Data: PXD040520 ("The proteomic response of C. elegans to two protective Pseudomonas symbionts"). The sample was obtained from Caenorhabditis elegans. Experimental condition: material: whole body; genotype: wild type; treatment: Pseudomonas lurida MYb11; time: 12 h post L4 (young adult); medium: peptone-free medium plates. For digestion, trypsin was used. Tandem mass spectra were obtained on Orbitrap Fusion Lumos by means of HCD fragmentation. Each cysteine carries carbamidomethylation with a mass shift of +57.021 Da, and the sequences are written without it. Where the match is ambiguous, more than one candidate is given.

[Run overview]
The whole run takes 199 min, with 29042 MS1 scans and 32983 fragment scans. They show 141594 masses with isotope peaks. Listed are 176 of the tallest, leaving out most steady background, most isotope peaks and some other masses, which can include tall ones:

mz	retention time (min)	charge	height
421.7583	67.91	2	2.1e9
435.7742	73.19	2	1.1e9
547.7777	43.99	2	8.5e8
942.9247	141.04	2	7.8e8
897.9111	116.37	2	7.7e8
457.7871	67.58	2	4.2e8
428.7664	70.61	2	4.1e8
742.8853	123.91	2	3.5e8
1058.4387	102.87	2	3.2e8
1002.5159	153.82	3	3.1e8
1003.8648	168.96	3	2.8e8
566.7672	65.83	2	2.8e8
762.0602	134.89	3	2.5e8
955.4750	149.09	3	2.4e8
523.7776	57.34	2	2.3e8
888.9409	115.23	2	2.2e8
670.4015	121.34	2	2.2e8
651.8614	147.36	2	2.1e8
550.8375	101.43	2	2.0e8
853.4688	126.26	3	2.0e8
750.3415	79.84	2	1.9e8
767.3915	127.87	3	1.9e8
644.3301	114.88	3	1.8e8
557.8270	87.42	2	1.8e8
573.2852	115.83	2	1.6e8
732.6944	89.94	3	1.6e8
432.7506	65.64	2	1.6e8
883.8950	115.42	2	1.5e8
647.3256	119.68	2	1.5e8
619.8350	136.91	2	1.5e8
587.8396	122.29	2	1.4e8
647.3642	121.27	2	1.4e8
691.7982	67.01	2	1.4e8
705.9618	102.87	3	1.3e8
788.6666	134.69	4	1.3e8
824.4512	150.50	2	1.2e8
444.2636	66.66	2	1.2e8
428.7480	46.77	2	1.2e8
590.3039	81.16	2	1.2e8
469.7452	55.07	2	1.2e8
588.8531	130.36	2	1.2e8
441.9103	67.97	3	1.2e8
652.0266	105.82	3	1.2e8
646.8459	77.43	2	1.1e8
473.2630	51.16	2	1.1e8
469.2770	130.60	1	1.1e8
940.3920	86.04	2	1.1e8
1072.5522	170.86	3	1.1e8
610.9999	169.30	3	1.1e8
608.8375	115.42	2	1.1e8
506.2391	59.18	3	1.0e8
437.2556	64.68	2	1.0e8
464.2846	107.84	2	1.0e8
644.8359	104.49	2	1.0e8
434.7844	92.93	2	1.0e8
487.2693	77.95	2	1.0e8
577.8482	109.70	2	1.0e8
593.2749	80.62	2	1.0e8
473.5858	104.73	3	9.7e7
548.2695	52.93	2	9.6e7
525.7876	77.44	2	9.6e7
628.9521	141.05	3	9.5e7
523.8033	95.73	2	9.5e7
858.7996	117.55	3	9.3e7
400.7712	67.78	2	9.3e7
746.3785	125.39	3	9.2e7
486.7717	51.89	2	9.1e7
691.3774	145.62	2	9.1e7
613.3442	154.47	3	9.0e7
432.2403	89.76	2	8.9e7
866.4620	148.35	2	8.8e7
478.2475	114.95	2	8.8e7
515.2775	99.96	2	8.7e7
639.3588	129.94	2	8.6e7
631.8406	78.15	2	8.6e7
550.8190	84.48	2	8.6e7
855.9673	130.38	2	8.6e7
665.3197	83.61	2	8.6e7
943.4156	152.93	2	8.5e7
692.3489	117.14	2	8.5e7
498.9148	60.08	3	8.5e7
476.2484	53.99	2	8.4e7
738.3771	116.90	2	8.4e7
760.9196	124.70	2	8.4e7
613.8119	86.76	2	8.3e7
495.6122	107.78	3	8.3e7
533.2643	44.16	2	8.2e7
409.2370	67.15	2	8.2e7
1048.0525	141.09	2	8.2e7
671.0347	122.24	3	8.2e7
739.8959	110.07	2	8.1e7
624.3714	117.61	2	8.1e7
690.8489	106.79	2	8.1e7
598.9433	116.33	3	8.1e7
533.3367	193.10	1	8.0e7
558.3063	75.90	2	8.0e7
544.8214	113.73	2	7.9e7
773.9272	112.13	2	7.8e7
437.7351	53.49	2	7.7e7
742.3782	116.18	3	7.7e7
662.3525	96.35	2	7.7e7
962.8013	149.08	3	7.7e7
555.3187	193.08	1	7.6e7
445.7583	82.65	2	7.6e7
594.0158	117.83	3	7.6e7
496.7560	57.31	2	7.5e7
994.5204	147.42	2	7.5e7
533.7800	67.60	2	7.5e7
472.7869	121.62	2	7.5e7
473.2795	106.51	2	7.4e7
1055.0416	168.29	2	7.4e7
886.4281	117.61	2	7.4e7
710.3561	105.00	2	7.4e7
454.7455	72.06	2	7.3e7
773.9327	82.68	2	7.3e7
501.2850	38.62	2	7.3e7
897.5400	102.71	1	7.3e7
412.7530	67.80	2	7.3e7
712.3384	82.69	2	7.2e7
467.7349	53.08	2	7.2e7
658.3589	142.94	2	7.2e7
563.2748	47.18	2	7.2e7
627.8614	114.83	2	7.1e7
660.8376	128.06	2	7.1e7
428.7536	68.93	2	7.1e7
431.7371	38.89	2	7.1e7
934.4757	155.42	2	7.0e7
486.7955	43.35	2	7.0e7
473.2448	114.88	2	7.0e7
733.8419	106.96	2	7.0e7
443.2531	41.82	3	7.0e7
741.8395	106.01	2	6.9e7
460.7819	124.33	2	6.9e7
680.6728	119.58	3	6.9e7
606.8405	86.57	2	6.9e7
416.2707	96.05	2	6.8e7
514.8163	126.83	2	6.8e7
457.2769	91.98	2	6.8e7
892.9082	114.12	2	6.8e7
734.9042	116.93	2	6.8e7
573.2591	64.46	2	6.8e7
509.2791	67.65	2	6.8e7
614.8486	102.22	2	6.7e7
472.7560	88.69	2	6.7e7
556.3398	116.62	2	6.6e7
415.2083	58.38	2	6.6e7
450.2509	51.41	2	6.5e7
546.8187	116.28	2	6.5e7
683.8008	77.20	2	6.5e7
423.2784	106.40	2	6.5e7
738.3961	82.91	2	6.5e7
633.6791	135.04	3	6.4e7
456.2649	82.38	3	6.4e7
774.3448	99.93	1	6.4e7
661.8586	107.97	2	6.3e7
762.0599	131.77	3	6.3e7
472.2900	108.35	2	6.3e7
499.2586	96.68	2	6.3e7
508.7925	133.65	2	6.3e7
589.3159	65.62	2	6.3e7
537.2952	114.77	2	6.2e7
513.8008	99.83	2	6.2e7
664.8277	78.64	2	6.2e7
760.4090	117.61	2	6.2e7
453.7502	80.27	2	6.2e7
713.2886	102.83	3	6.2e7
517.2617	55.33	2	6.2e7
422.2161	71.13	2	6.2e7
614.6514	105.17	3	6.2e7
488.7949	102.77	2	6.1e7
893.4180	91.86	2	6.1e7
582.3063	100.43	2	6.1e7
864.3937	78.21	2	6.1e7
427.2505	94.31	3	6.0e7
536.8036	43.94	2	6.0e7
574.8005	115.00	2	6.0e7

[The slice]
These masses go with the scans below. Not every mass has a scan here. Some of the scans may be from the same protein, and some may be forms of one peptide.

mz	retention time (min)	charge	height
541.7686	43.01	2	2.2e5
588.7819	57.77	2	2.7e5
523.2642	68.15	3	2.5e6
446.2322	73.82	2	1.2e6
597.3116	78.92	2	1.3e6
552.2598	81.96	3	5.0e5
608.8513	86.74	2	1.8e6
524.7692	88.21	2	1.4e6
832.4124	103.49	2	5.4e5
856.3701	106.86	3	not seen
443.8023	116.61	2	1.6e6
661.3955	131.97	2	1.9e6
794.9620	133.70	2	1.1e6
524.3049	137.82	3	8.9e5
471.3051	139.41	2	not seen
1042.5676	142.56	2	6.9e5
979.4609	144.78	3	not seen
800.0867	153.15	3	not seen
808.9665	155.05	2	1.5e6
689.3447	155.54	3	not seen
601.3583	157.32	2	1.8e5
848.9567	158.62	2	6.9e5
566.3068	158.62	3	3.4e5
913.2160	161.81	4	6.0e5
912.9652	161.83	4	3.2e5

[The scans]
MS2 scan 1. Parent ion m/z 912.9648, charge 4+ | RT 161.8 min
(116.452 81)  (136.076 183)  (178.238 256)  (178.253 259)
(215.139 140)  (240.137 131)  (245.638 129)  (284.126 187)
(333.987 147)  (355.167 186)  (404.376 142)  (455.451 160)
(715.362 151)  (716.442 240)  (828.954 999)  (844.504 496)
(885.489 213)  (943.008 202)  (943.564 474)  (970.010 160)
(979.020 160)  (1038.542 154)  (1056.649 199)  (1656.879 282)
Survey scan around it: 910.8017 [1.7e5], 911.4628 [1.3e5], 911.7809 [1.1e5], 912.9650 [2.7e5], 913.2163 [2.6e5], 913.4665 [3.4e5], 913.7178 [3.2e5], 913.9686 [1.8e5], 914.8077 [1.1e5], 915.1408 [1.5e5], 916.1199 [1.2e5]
Candidate: STPEQGFNVTLEYNLADLPADTTDLVQAASALKR [60%]
Source protein: Probable actin-related protein 2/3 complex subunit 2 (arx-4, Q8WTM6), if the peptide is right
Assigned peaks: imm. Y 136.076, internal TL 215.139, internal PAD 284.126, y7 716.442, y16²⁺ 828.954, y8 844.504, y17²⁺ 885.489, y18²⁺ 943.008, y9 943.564, y19-NH3²⁺ 970.010, y10 1056.649, y16 1656.879

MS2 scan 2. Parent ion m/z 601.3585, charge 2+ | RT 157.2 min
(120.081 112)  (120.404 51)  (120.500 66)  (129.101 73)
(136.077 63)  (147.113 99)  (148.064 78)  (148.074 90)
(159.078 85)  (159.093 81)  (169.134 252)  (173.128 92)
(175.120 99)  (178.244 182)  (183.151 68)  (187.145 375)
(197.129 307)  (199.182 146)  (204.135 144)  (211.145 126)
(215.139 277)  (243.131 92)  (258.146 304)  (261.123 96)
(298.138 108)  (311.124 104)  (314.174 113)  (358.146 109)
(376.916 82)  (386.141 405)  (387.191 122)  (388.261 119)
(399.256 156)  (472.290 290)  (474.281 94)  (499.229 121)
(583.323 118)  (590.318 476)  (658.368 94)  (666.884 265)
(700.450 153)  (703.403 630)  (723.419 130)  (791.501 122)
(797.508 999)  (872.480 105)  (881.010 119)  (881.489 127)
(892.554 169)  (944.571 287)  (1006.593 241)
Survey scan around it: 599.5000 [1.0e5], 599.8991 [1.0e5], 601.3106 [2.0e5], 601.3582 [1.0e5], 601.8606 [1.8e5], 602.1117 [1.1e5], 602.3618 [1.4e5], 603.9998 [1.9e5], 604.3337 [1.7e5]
Candidate: TGVFPLIWLR [99%]
Source protein: Probable gamma-butyrobetaine dioxygenase (gbh-1, Q19000)
Assigned peaks: imm. F 120.081, b2 159.078, imm. W 159.093, y1 175.120, b3 258.146, y6²⁺ 399.256, y3 474.281, y5 700.450, y6 797.508, y7 944.571

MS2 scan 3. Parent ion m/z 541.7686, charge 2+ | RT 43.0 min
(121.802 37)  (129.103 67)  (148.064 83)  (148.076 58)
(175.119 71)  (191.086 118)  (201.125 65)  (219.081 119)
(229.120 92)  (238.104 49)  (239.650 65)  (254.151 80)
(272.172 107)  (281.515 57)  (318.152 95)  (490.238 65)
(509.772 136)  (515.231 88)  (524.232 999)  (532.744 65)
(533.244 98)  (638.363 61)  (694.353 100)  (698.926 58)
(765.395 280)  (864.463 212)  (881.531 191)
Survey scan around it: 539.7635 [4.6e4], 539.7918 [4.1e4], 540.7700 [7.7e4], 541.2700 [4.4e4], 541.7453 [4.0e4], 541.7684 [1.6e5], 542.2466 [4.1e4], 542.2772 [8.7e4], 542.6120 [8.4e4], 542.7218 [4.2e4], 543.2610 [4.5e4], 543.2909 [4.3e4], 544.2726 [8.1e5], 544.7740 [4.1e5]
Candidate: M[Oxidation]AVANAQFSK [90%]
Source protein: Stress-associated endoplasmic reticulum protein (serp-1.2, Q8MXH3)
Assigned peaks: y1-H2O 129.103, a2 191.086, b2 219.081, b3-CH4SO 254.151, b3 318.152, p-CH4SO²⁺ 509.772, y6 694.353, y7 765.395, y8 864.463

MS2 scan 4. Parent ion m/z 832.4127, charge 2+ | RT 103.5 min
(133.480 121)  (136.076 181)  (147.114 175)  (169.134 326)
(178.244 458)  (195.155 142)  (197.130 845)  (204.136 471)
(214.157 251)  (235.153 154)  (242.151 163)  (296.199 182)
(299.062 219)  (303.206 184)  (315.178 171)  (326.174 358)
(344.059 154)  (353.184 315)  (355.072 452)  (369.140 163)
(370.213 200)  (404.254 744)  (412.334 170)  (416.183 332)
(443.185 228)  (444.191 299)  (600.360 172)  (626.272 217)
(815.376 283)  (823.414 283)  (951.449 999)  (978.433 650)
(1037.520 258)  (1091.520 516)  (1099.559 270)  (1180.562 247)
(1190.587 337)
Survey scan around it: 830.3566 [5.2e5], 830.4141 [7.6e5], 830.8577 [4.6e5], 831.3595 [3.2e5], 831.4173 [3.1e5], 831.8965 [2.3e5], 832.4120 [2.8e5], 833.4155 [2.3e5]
Candidate: QLQQEEDEFITVGK [99%]
Source protein: Protein lilliputian (spat-2, A0A1I6CM95)
Assigned peaks: y1 147.114, y2 204.136, a2 214.157, b2 242.151, y3 303.206, b3-NH3 353.184, b3 370.213, y4 404.254, p-H2O²⁺ 823.414, y9 1037.520

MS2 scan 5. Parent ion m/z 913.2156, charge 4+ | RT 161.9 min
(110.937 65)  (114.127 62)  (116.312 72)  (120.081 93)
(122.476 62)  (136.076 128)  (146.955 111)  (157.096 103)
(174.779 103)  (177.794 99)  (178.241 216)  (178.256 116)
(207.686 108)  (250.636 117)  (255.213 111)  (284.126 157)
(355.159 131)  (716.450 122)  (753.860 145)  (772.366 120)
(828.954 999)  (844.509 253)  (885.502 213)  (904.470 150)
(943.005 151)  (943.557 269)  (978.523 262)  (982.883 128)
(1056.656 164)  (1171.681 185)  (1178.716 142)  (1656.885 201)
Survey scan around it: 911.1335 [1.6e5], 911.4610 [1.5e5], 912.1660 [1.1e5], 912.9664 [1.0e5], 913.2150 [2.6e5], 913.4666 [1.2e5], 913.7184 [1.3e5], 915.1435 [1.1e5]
Candidate: STPEQGFNVTLEYNLADLPADTTDLVQAASALKR as its M+1 isotope [90%]
Source protein: Probable actin-related protein 2/3 complex subunit 2 (arx-4, Q8WTM6)
Assigned peaks: imm. F 120.081, imm. Y 136.076, internal PAD 284.126, internal PEQ 355.159, y7 716.450, y16²⁺ 828.954, y8 844.509, y17²⁺ 885.502, y18²⁺ 943.005, y9 943.557, y19²⁺ 978.523, y10 1056.656, y11 1171.681, y16 1656.885

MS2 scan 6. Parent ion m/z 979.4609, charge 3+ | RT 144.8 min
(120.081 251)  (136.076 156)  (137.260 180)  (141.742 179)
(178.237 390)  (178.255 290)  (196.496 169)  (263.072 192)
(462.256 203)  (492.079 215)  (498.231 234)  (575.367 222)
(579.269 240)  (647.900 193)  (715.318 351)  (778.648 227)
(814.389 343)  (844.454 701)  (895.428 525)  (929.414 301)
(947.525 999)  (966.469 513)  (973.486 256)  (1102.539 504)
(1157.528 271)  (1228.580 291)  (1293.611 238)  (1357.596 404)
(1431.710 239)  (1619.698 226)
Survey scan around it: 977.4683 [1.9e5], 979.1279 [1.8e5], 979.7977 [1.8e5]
Candidate: RGPM[Oxidation]QEVDLDAEFDTLEEPVWDTVK as its M+1 isotope [90%]; RGP[Oxidation]MQEVDLDAEFDTLEEPVWDTVK as its M+1 isotope [5%]
Source protein: Protein YIPF (CELE_W02D9.2, C6KRN3)
Assigned peaks, assuming the first: imm. F 120.081, y4 462.256, b10²⁺ 579.269, b6 715.318, b7 814.389, y7 844.454, b8 929.414, y8 973.486, y9 1102.539, b10 1157.528, b11 1228.580, b12-CH4SO 1293.611, b12 1357.596, y12 1431.710, b14 1619.698

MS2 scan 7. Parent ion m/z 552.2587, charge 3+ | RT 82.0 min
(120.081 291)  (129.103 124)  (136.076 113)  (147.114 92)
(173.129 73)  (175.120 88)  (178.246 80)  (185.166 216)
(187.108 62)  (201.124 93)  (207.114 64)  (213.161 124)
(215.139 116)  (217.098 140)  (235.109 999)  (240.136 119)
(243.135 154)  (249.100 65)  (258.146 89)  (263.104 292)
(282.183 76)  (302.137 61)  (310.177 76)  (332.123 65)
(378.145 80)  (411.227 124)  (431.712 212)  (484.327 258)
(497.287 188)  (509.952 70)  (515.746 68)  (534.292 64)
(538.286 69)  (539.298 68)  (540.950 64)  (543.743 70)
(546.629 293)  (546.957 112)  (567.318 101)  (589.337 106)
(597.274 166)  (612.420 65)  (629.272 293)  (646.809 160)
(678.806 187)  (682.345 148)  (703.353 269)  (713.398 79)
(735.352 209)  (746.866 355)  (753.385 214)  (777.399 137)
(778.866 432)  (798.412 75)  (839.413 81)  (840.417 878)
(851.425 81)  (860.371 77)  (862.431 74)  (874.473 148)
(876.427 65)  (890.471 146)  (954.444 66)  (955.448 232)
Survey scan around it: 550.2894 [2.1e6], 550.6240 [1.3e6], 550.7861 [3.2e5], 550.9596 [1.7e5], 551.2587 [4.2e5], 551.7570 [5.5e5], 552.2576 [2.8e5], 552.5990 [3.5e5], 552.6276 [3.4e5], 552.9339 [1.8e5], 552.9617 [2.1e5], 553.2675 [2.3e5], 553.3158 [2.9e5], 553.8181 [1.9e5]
Candidate: unidentified

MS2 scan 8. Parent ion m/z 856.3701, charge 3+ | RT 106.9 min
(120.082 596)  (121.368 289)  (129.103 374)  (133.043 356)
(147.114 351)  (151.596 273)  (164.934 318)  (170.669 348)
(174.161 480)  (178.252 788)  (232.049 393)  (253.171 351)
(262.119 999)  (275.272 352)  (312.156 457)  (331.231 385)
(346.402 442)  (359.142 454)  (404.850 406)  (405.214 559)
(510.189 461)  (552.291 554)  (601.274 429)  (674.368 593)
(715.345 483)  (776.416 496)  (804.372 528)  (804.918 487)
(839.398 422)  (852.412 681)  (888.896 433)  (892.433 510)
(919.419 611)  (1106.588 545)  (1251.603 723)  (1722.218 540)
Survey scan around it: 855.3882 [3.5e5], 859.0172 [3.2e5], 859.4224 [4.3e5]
Candidate: FNCPTATTM[Oxidation]FEGNEVHYFSGNK [60%]
Source protein: Translocation protein SEC62 (sec-62, Q18093), if the peptide is right
Assigned peaks: imm. F 120.082, y1-H2O 129.103, imm. C(cam) 133.043, y1 147.114, b2 262.119, internal CPT 359.142, y4 405.214, y5 552.291, y6 715.345, y7 852.412, y11 1251.603

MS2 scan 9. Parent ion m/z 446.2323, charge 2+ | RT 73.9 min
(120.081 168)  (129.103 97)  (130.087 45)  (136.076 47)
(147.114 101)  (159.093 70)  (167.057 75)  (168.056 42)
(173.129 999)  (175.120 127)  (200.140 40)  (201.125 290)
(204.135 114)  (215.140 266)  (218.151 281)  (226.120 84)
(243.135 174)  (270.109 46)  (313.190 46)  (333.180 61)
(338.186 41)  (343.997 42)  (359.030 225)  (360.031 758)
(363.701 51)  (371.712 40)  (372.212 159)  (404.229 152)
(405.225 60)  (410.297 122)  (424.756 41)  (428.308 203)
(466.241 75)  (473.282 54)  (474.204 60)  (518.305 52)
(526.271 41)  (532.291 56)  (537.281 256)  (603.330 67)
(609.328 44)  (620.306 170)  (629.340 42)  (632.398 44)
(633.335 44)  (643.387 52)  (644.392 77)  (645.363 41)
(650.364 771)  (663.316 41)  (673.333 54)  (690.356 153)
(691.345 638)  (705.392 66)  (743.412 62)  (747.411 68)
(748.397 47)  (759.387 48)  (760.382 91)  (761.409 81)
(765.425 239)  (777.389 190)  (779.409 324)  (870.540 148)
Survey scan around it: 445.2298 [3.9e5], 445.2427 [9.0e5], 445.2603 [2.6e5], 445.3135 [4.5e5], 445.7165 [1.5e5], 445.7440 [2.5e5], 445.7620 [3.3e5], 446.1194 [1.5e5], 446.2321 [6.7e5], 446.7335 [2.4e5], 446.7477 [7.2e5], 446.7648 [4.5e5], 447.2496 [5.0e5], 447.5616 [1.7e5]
Candidate: SLASEWAK [85%]
Source protein: Uncharacterized oxidoreductase F53C11.3 (decr-1.1, Q93761)
Assigned peaks: y1-H2O 129.103, y1-NH3 130.087, y1 147.114, imm. W 159.093, a2 173.129, y2-H2O 200.140, b2 201.125, y2 218.151, y3 404.229, internal ASEW 474.204, y5 620.306, y6-H2O 673.333, y6 691.345

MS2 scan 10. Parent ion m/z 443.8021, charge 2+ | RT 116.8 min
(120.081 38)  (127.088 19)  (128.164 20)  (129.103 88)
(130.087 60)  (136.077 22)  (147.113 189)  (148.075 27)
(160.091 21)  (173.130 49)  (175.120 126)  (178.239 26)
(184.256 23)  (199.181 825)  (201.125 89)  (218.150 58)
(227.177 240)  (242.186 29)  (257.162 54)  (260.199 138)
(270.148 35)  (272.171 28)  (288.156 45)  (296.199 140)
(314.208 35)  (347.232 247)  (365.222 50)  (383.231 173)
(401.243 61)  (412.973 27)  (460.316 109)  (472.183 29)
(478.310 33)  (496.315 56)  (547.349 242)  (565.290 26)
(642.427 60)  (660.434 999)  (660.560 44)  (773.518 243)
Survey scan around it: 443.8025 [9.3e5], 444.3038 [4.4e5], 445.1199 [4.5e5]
Candidate: IILSISLK [99%]
Source protein: Probable actin-related protein 2/3 complex subunit 2 (arx-4, Q8WTM6)
Assigned peaks: y1-H2O 129.103, y1-NH3 130.087, y1 147.113, internal LS-CO 173.130, a2 199.181, internal LS 201.125, b2 227.177, y2-H2O 242.186, y2 260.199, internal SIS-H2O 270.148, internal SIS 288.156, internal ILS-H2O 296.199, internal ILS 314.208, y3 347.232, internal LSIS 401.243, y4 460.316, y5 547.349, y6-H2O 642.427, y6 660.434, y7 773.518

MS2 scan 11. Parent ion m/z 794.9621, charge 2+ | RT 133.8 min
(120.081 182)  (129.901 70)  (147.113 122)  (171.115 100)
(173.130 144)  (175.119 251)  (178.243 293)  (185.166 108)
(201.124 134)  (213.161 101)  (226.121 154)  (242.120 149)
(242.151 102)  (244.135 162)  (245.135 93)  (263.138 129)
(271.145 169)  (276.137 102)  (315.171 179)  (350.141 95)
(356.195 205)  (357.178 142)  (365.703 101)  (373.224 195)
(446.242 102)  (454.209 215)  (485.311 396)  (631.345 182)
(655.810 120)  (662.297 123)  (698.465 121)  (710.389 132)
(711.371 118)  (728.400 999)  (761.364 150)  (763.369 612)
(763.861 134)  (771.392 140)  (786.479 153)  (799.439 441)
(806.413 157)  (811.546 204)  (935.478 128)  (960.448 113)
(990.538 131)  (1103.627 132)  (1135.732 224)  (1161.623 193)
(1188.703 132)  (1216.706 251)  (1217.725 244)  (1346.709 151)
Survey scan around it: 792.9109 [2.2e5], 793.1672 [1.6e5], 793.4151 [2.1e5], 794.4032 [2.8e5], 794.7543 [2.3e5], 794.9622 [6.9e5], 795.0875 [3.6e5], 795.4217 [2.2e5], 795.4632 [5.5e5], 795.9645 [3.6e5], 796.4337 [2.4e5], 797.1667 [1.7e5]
Candidate: [Gln->pyro-Glu]-QRGEGPAVLVLLPTR [99%]
Source protein: RNA helicase (ddx-17, Q9XUW5)
Assigned peaks: y1 175.119, internal GPA 226.121, y3-NH3 356.195, y3 373.224, b9²⁺ 446.242, b4 454.209, b7-NH3 662.297, y6 698.465, b8-NH3 761.364, y7 811.546, b10 990.538, b11 1103.627, y11 1135.732, b12 1216.706

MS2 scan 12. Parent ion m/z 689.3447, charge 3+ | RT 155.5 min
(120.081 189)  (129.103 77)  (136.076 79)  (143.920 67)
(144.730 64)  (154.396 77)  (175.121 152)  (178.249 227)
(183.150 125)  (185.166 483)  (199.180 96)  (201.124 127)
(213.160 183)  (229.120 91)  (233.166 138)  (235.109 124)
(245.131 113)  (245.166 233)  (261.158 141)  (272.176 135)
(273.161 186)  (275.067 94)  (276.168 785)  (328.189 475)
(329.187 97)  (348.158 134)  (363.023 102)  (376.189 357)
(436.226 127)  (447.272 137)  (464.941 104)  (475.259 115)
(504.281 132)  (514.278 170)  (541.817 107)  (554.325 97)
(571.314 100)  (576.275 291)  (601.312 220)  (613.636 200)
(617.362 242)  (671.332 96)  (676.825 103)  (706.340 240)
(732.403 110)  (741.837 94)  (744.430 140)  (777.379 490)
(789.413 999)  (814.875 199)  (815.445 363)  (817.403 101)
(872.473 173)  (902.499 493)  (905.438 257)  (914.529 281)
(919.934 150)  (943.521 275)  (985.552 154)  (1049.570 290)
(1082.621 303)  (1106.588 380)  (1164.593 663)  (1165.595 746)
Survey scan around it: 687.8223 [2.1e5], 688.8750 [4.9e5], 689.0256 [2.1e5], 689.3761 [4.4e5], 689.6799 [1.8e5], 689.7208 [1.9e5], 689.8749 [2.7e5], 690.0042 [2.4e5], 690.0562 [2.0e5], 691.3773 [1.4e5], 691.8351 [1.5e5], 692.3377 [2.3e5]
Candidate: AGLSELLFGCIQASDIDTR [90%]
Source protein: Actin-related protein 2 (arx-2, P53489)
Assigned peaks: imm. F 120.081, y1 175.121, y2 276.168, b4 329.187, y4 504.281, b6 571.314, y6 706.340, y7 777.379, y8 905.438

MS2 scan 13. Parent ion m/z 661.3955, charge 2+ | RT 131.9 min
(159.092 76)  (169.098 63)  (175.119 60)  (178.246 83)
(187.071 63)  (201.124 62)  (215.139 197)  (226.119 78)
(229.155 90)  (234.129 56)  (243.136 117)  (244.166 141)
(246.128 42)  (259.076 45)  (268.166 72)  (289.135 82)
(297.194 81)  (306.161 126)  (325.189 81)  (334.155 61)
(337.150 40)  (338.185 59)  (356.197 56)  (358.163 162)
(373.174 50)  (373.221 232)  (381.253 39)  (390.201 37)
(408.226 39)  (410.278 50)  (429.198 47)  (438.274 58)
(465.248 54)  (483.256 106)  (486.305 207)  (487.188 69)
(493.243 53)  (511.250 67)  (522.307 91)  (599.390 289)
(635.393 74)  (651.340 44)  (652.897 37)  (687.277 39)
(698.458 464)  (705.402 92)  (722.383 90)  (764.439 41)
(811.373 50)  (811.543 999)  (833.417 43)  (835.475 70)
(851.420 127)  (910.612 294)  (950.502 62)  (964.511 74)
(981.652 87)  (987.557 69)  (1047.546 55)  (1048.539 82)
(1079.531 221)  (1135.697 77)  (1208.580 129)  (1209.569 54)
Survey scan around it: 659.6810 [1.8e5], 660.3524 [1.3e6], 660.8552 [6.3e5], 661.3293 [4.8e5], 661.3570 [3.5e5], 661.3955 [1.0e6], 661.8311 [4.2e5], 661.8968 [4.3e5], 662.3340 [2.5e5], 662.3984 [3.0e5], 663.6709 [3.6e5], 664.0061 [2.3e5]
Against scan 11, the neutral mass is about 267.13 Da lighter. The peaks in common include that scan's y1, y3, y6 and y7. Moved by the same mass: scan 11's b4 to 187.071 (b2 here).
Candidate: GEGPAVLVLLPTR [99%]
Source protein: RNA helicase (ddx-17, Q9XUW5)
Assigned peaks: internal PA 169.098, y1 175.119, b2 187.071, internal GPA 226.119, internal PAV 268.166, internal GPAV 325.189, y3-NH3 356.197, y3 373.221, internal PAVL 381.253, a6 483.256, y4 486.305, b6-H2O 493.243, b6 511.250, y5 599.390, y6 698.458, b8-H2O 705.402, y7 811.543, y8 910.612, y9 981.652

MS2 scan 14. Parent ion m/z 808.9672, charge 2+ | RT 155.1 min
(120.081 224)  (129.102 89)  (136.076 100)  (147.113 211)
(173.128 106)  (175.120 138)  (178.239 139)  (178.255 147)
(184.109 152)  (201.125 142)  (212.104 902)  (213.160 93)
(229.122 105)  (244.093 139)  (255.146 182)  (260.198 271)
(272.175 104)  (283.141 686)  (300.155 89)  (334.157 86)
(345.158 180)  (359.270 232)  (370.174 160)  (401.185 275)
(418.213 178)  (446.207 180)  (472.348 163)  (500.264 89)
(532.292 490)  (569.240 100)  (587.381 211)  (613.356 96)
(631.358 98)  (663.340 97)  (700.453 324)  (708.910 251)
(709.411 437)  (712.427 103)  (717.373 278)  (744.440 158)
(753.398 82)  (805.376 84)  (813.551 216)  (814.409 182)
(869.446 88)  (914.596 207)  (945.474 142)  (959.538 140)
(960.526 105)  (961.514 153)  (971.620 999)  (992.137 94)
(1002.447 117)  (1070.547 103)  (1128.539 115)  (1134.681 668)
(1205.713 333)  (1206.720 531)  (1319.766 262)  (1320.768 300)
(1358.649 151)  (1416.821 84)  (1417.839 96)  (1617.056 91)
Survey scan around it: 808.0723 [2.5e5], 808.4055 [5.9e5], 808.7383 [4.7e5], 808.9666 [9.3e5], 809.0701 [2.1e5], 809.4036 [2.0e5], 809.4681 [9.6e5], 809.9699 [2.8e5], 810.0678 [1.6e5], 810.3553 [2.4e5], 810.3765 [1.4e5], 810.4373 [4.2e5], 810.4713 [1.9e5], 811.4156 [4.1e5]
Candidate: LSPNAYGTIIDIVLK [99%]
Source protein: Uncharacterized oxidoreductase F53C11.3 (decr-1.1, Q93761)
Assigned peaks: y1-H2O 129.102, imm. Y 136.076, y1 147.113, a2 173.128, b2 201.125, y2 260.198, internal PNA 283.141, y3 359.270, internal SPNA 370.174, internal PNAY 446.207, y4 472.348, y5 587.381, y13²⁺ 708.910, y7 813.551, y8 914.596, y9 971.620, y10 1134.681, y11 1205.713, y12 1319.766, y12+i 1320.768, y13 1416.821

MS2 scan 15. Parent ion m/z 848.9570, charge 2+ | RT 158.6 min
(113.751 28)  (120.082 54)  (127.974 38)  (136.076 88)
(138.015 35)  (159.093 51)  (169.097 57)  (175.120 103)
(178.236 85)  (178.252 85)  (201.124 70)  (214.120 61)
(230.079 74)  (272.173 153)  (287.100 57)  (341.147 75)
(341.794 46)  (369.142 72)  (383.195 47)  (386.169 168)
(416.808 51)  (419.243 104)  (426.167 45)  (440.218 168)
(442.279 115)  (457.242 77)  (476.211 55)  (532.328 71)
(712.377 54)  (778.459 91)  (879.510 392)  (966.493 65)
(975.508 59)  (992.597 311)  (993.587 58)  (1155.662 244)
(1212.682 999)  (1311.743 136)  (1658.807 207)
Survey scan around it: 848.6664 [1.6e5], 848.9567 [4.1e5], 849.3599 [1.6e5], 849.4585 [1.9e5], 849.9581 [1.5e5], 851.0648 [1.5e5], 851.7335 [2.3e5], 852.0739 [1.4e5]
Candidate: VGDNVGYITFVLFPR [99%]
Source protein: Probable actin-related protein 2/3 complex subunit 2 (arx-4, Q8WTM6)
Assigned peaks: imm. F 120.082, imm. Y 136.076, y1 175.120, internal NV 214.120, internal DN 230.079, y2 272.173, internal GDN 287.100, b4-NH3 369.142, b4 386.169, y3 419.243, y4 532.328, y6 778.459, y7 879.510, y8 992.597, y9 1155.662, y10 1212.682, y11 1311.743

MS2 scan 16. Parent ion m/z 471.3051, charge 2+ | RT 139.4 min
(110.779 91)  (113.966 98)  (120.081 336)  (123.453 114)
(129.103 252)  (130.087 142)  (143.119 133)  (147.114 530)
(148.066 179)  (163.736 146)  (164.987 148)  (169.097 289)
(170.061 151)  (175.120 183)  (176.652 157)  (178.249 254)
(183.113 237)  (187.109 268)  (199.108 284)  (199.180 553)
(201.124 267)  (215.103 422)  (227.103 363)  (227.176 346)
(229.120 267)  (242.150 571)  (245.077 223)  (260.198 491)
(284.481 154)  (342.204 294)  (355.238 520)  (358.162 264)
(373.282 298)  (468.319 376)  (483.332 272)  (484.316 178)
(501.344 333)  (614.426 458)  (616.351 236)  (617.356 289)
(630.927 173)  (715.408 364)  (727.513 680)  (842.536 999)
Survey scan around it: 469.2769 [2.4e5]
Candidate: VDLLQLIK [99%]
Source protein: mRNA-decapping enzyme 1 (dcap-1, Q9N363)
Assigned peaks: y1-H2O 129.103, y1-NH3 130.087, y1 147.114, a2 187.109, b2 215.103, y2 260.198, internal DLL 342.204, internal LLQ 355.238, y3 373.282, internal LLQL 468.319, y4-H2O 483.332, y4-NH3 484.316, y4 501.344, y5 614.426, y6 727.513, y7 842.536

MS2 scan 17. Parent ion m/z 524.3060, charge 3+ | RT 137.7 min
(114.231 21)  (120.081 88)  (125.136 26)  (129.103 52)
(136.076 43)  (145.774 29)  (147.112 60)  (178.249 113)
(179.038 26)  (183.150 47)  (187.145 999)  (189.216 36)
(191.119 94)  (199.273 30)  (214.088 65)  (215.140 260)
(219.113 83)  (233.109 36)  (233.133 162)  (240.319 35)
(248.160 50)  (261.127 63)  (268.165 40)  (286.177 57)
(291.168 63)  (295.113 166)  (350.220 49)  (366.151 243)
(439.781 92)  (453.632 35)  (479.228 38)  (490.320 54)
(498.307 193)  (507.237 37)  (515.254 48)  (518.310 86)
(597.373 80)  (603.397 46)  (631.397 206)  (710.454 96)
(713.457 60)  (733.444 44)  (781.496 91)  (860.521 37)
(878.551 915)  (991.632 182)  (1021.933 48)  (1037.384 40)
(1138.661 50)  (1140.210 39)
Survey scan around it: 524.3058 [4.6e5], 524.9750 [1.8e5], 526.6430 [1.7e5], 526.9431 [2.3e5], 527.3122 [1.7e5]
Candidate: TLAFM[Oxidation]LPALVHITK [99%]
Source protein: RNA helicase (ddx-17, Q9XUW5)
Assigned peaks: imm. F 120.081, y1-H2O 129.103, y1 147.112, a2 187.145, internal AF-CO 191.119, b2 215.140, internal AF 219.113, internal M[Oxidation]L-CO 233.133, y2 248.160, internal M[Oxidation]L 261.127, b3-H2O 268.165, b3 286.177, internal FM[Oxidation] 295.113, internal LVH 350.220, internal AFM[Oxidation] 366.151, y8²⁺ 439.781, y4 498.307, p-H2O³⁺ 518.310, y5 597.373, internal PALVHI 631.397, y6 710.454, y7 781.496, y8-H2O 860.521, y8 878.551, y9 991.632, y10 1138.661

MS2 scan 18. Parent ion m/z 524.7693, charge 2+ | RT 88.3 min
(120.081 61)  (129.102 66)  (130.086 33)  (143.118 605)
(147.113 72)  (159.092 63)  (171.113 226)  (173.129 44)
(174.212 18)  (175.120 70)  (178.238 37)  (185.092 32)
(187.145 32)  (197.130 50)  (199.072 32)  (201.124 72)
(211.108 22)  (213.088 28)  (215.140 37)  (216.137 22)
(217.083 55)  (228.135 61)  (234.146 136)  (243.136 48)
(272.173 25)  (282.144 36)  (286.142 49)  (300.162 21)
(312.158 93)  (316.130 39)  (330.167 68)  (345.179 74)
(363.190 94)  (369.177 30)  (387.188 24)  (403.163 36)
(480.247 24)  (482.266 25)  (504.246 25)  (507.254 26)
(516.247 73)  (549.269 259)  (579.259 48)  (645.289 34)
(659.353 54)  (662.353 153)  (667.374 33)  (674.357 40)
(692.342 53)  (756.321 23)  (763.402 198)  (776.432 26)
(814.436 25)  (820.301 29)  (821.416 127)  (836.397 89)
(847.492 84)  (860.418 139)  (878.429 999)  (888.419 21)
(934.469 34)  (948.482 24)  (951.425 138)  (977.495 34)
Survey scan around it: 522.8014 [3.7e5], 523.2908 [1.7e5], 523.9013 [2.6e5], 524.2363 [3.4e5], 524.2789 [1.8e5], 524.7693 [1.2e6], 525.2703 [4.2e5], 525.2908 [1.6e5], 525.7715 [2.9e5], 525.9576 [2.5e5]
Candidate: AVDTLWESK [99%]
Source protein: Translocation protein SEC62 (sec-62, Q18093)
Assigned peaks: y1-H2O 129.102, y1-NH3 130.086, a2 143.118, y1 147.113, imm. W 159.092, b2 171.113, internal TL-CO 187.145, internal TL-H2O 197.130, internal DT-H2O 199.072, internal TL 215.140, y2-H2O 216.137, internal DT 217.083, y2 234.146, b3 286.142, internal DTL-H2O 312.158, internal WE 316.130, internal DTL 330.167, y3-H2O 345.179, y3 363.190, b4-H2O 369.177, b4 387.188, internal WES 403.163, y8-H2O²⁺ 480.247, b5-H2O 482.266, internal DTLW 516.247, y4 549.269, y5 662.353, y6 763.402, y7-H2O 860.418, y7 878.429, y8 977.495

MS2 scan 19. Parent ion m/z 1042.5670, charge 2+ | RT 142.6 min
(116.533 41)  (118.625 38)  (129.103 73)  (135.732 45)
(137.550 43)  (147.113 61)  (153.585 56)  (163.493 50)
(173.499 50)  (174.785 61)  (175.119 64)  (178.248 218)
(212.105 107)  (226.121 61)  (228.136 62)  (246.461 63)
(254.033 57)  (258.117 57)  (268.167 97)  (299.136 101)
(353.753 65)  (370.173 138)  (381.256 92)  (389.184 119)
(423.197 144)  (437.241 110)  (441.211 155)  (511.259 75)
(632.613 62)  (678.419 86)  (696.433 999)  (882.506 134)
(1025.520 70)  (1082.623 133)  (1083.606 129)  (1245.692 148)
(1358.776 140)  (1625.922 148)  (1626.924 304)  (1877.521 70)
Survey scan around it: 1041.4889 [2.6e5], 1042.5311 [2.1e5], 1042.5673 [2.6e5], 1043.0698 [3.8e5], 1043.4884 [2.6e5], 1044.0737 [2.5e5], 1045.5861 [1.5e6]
Candidate: ASQTAPAVLYSLGEPPLELK [90%]
Source protein: Probable actin-related protein 2/3 complex subunit 2 (arx-4, Q8WTM6)
Assigned peaks: y1-H2O 129.103, y1 147.113, internal PAV 268.167, b4-H2O 370.173, internal PAVL 381.256, b5-H2O 441.211, y6-H2O 678.419, y6 696.433, y8 882.506, y10 1082.623, y11 1245.692, y12 1358.776, y15 1625.922

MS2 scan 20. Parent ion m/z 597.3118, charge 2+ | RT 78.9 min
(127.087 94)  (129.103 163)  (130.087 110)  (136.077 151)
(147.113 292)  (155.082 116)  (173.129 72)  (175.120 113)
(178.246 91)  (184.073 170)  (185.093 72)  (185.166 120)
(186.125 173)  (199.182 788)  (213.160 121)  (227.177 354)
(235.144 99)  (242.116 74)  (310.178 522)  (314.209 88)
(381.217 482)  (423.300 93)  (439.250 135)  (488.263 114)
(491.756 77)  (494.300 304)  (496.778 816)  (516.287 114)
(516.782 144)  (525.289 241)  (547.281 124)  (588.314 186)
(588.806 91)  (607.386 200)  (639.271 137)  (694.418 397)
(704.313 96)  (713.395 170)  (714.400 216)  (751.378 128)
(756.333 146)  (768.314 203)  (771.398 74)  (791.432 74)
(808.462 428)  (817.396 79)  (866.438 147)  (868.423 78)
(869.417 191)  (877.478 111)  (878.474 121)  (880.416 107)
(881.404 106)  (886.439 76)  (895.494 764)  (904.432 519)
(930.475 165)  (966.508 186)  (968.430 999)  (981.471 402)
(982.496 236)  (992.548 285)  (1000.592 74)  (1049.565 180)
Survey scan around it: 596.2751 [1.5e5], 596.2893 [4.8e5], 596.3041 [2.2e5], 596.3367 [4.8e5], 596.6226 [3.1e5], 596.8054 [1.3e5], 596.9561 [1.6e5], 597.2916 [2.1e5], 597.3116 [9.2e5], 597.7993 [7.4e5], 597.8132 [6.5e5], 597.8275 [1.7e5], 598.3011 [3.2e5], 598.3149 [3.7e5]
Candidate: GSGPSNSLLAYK [99%]
Source protein: NAD(P)-binding protein (dhs-12, G5EG13)
Assigned peaks: internal GP-CO 127.087, y1-H2O 129.103, y1-NH3 130.087, imm. Y 136.077, y1 147.113, internal GP 155.082, b3-H2O 184.073, internal PS 185.093, internal LL-CO 199.182, internal LL 227.177, internal SGP 242.116, y2 310.178, internal SLL 314.209, y3 381.217, y8-H2O²⁺ 439.250, y9-NH3²⁺ 488.263, y4 494.300, y9²⁺ 496.778, y10-H2O²⁺ 516.287, y10²⁺ 525.289, p-H2O²⁺ 588.314, p-NH3²⁺ 588.806, y5 607.386, y6 694.418, y7-NH3 791.432, y7 808.462, b10-H2O 866.438, y8-H2O 877.478, y8-NH3 878.474, y8 895.494, y9 992.548, y10 1049.565

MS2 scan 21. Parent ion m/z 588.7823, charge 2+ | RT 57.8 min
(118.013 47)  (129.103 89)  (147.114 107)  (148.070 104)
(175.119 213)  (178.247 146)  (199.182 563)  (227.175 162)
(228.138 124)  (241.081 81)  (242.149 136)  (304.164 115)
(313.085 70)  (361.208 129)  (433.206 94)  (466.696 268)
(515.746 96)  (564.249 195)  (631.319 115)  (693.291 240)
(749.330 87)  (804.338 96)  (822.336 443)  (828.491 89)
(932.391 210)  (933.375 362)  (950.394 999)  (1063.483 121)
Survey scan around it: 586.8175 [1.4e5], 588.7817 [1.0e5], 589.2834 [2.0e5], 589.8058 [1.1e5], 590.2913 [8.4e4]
Candidate: IIQEEMEER [99%]
Source protein: PSP proline-rich domain-containing protein (sftb-2, O16997)
Assigned peaks: y1 175.119, a2 199.182, b2 227.175, y2 304.164, y3 433.206, y7-H2O²⁺ 466.696, y4 564.249, y5 693.291, y6 822.336, y7-H2O 932.391, y7-NH3 933.375, y7 950.394, y8 1063.483

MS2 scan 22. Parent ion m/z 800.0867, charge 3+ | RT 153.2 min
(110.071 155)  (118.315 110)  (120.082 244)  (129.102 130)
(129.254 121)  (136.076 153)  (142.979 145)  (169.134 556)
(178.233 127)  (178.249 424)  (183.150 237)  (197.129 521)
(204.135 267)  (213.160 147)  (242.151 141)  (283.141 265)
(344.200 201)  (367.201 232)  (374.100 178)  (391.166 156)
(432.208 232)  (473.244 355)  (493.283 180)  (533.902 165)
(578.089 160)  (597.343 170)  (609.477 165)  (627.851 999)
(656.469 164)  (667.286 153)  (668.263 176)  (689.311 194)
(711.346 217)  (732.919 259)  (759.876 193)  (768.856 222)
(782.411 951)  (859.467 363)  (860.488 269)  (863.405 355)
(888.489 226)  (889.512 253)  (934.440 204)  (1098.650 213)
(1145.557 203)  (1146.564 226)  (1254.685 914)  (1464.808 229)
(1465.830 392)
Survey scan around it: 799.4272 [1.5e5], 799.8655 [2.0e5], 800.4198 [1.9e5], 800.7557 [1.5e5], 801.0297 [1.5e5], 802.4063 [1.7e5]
Candidate: PVFEFNEAPLPGQIHELLYGK [90%]
Source protein: RNA helicase (ddx-17, Q9XUW5)
Assigned peaks: imm. H 110.071, imm. F 120.082, y1-H2O 129.102, imm. Y 136.076, a2 169.134, b2 197.129, y2 204.135, internal QI 242.151, internal PGQ 283.141, b3 344.200, y3 367.201, internal EFN 391.166, b4 473.244, internal IHEL 493.283, y11²⁺ 627.851, y13²⁺ 732.919, y7 859.467, b7 863.405, b8 934.440, y11 1254.685, y13 1464.808

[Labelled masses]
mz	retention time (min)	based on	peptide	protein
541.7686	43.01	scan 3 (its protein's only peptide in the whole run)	M[Oxidation]AVANAQFSK	serp-1.2 (rests on one peptide)
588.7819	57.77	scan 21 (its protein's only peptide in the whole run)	IIQEEMEER	sftb-2 (rests on one peptide)
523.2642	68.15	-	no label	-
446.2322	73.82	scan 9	SLASEWAK	decr-1.1
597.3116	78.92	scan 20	GSGPSNSLLAYK	dhs-12
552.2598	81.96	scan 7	no label	-
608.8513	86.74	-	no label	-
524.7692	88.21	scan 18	AVDTLWESK	sec-62
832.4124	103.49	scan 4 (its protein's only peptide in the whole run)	QLQQEEDEFITVGK	spat-2 (rests on one peptide)
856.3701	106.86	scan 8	FNCPTATTM[Oxidation]FEGNEVHYFSGNK (uncertain)	sec-62, if the peptide is right
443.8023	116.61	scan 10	IILSISLK	arx-4
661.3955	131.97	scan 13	GEGPAVLVLLPTR	ddx-17
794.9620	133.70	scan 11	[Gln->pyro-Glu]-QRGEGPAVLVLLPTR	ddx-17
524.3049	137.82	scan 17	TLAFM[Oxidation]LPALVHITK	ddx-17
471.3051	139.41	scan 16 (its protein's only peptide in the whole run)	VDLLQLIK	dcap-1 (rests on one peptide)
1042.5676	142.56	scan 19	ASQTAPAVLYSLGEPPLELK	arx-4
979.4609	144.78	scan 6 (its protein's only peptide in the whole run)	RGPM[Oxidation]QEVDLDAEFDTLEEPVWDTVK as its M+1 isotope (site uncertain)	Protein YIPF (C6KRN3) (rests on one peptide)
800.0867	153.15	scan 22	PVFEFNEAPLPGQIHELLYGK	ddx-17
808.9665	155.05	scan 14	LSPNAYGTIIDIVLK	decr-1.1
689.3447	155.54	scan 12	AGLSELLFGCIQASDIDTR	arx-2
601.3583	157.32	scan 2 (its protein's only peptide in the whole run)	TGVFPLIWLR	gbh-1 (rests on one peptide)
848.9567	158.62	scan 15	VGDNVGYITFVLFPR	arx-4
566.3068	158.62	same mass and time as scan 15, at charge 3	VGDNVGYITFVLFPR	arx-4
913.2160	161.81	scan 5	STPEQGFNVTLEYNLADLPADTTDLVQAASALKR as its M+1 isotope	arx-4
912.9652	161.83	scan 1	STPEQGFNVTLEYNLADLPADTTDLVQAASALKR (uncertain)	arx-4, if the peptide is right

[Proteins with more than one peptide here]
- Scans 5, 10, 15 and 19: 4 peptides of Probable actin-related protein 2/3 complex subunit 2 (arx-4, Q8WTM6). These scans cover residues 55-62, 86-119, 192-211 and 218-232 of its 301 residues. Scan 1 may belong here too.
- Scans 9 and 14: 2 peptides of Uncharacterized oxidoreductase F53C11.3 (decr-1.1, Q93761). These scans cover residues 124-138 and 191-198 of its 313 residues.
- Scans 11, 13, 17 and 22: 4 peptides of RNA helicase (ddx-17, Q9XUW5). These scans cover residues 128-148, 180-193 and 198-212 of its 561 residues.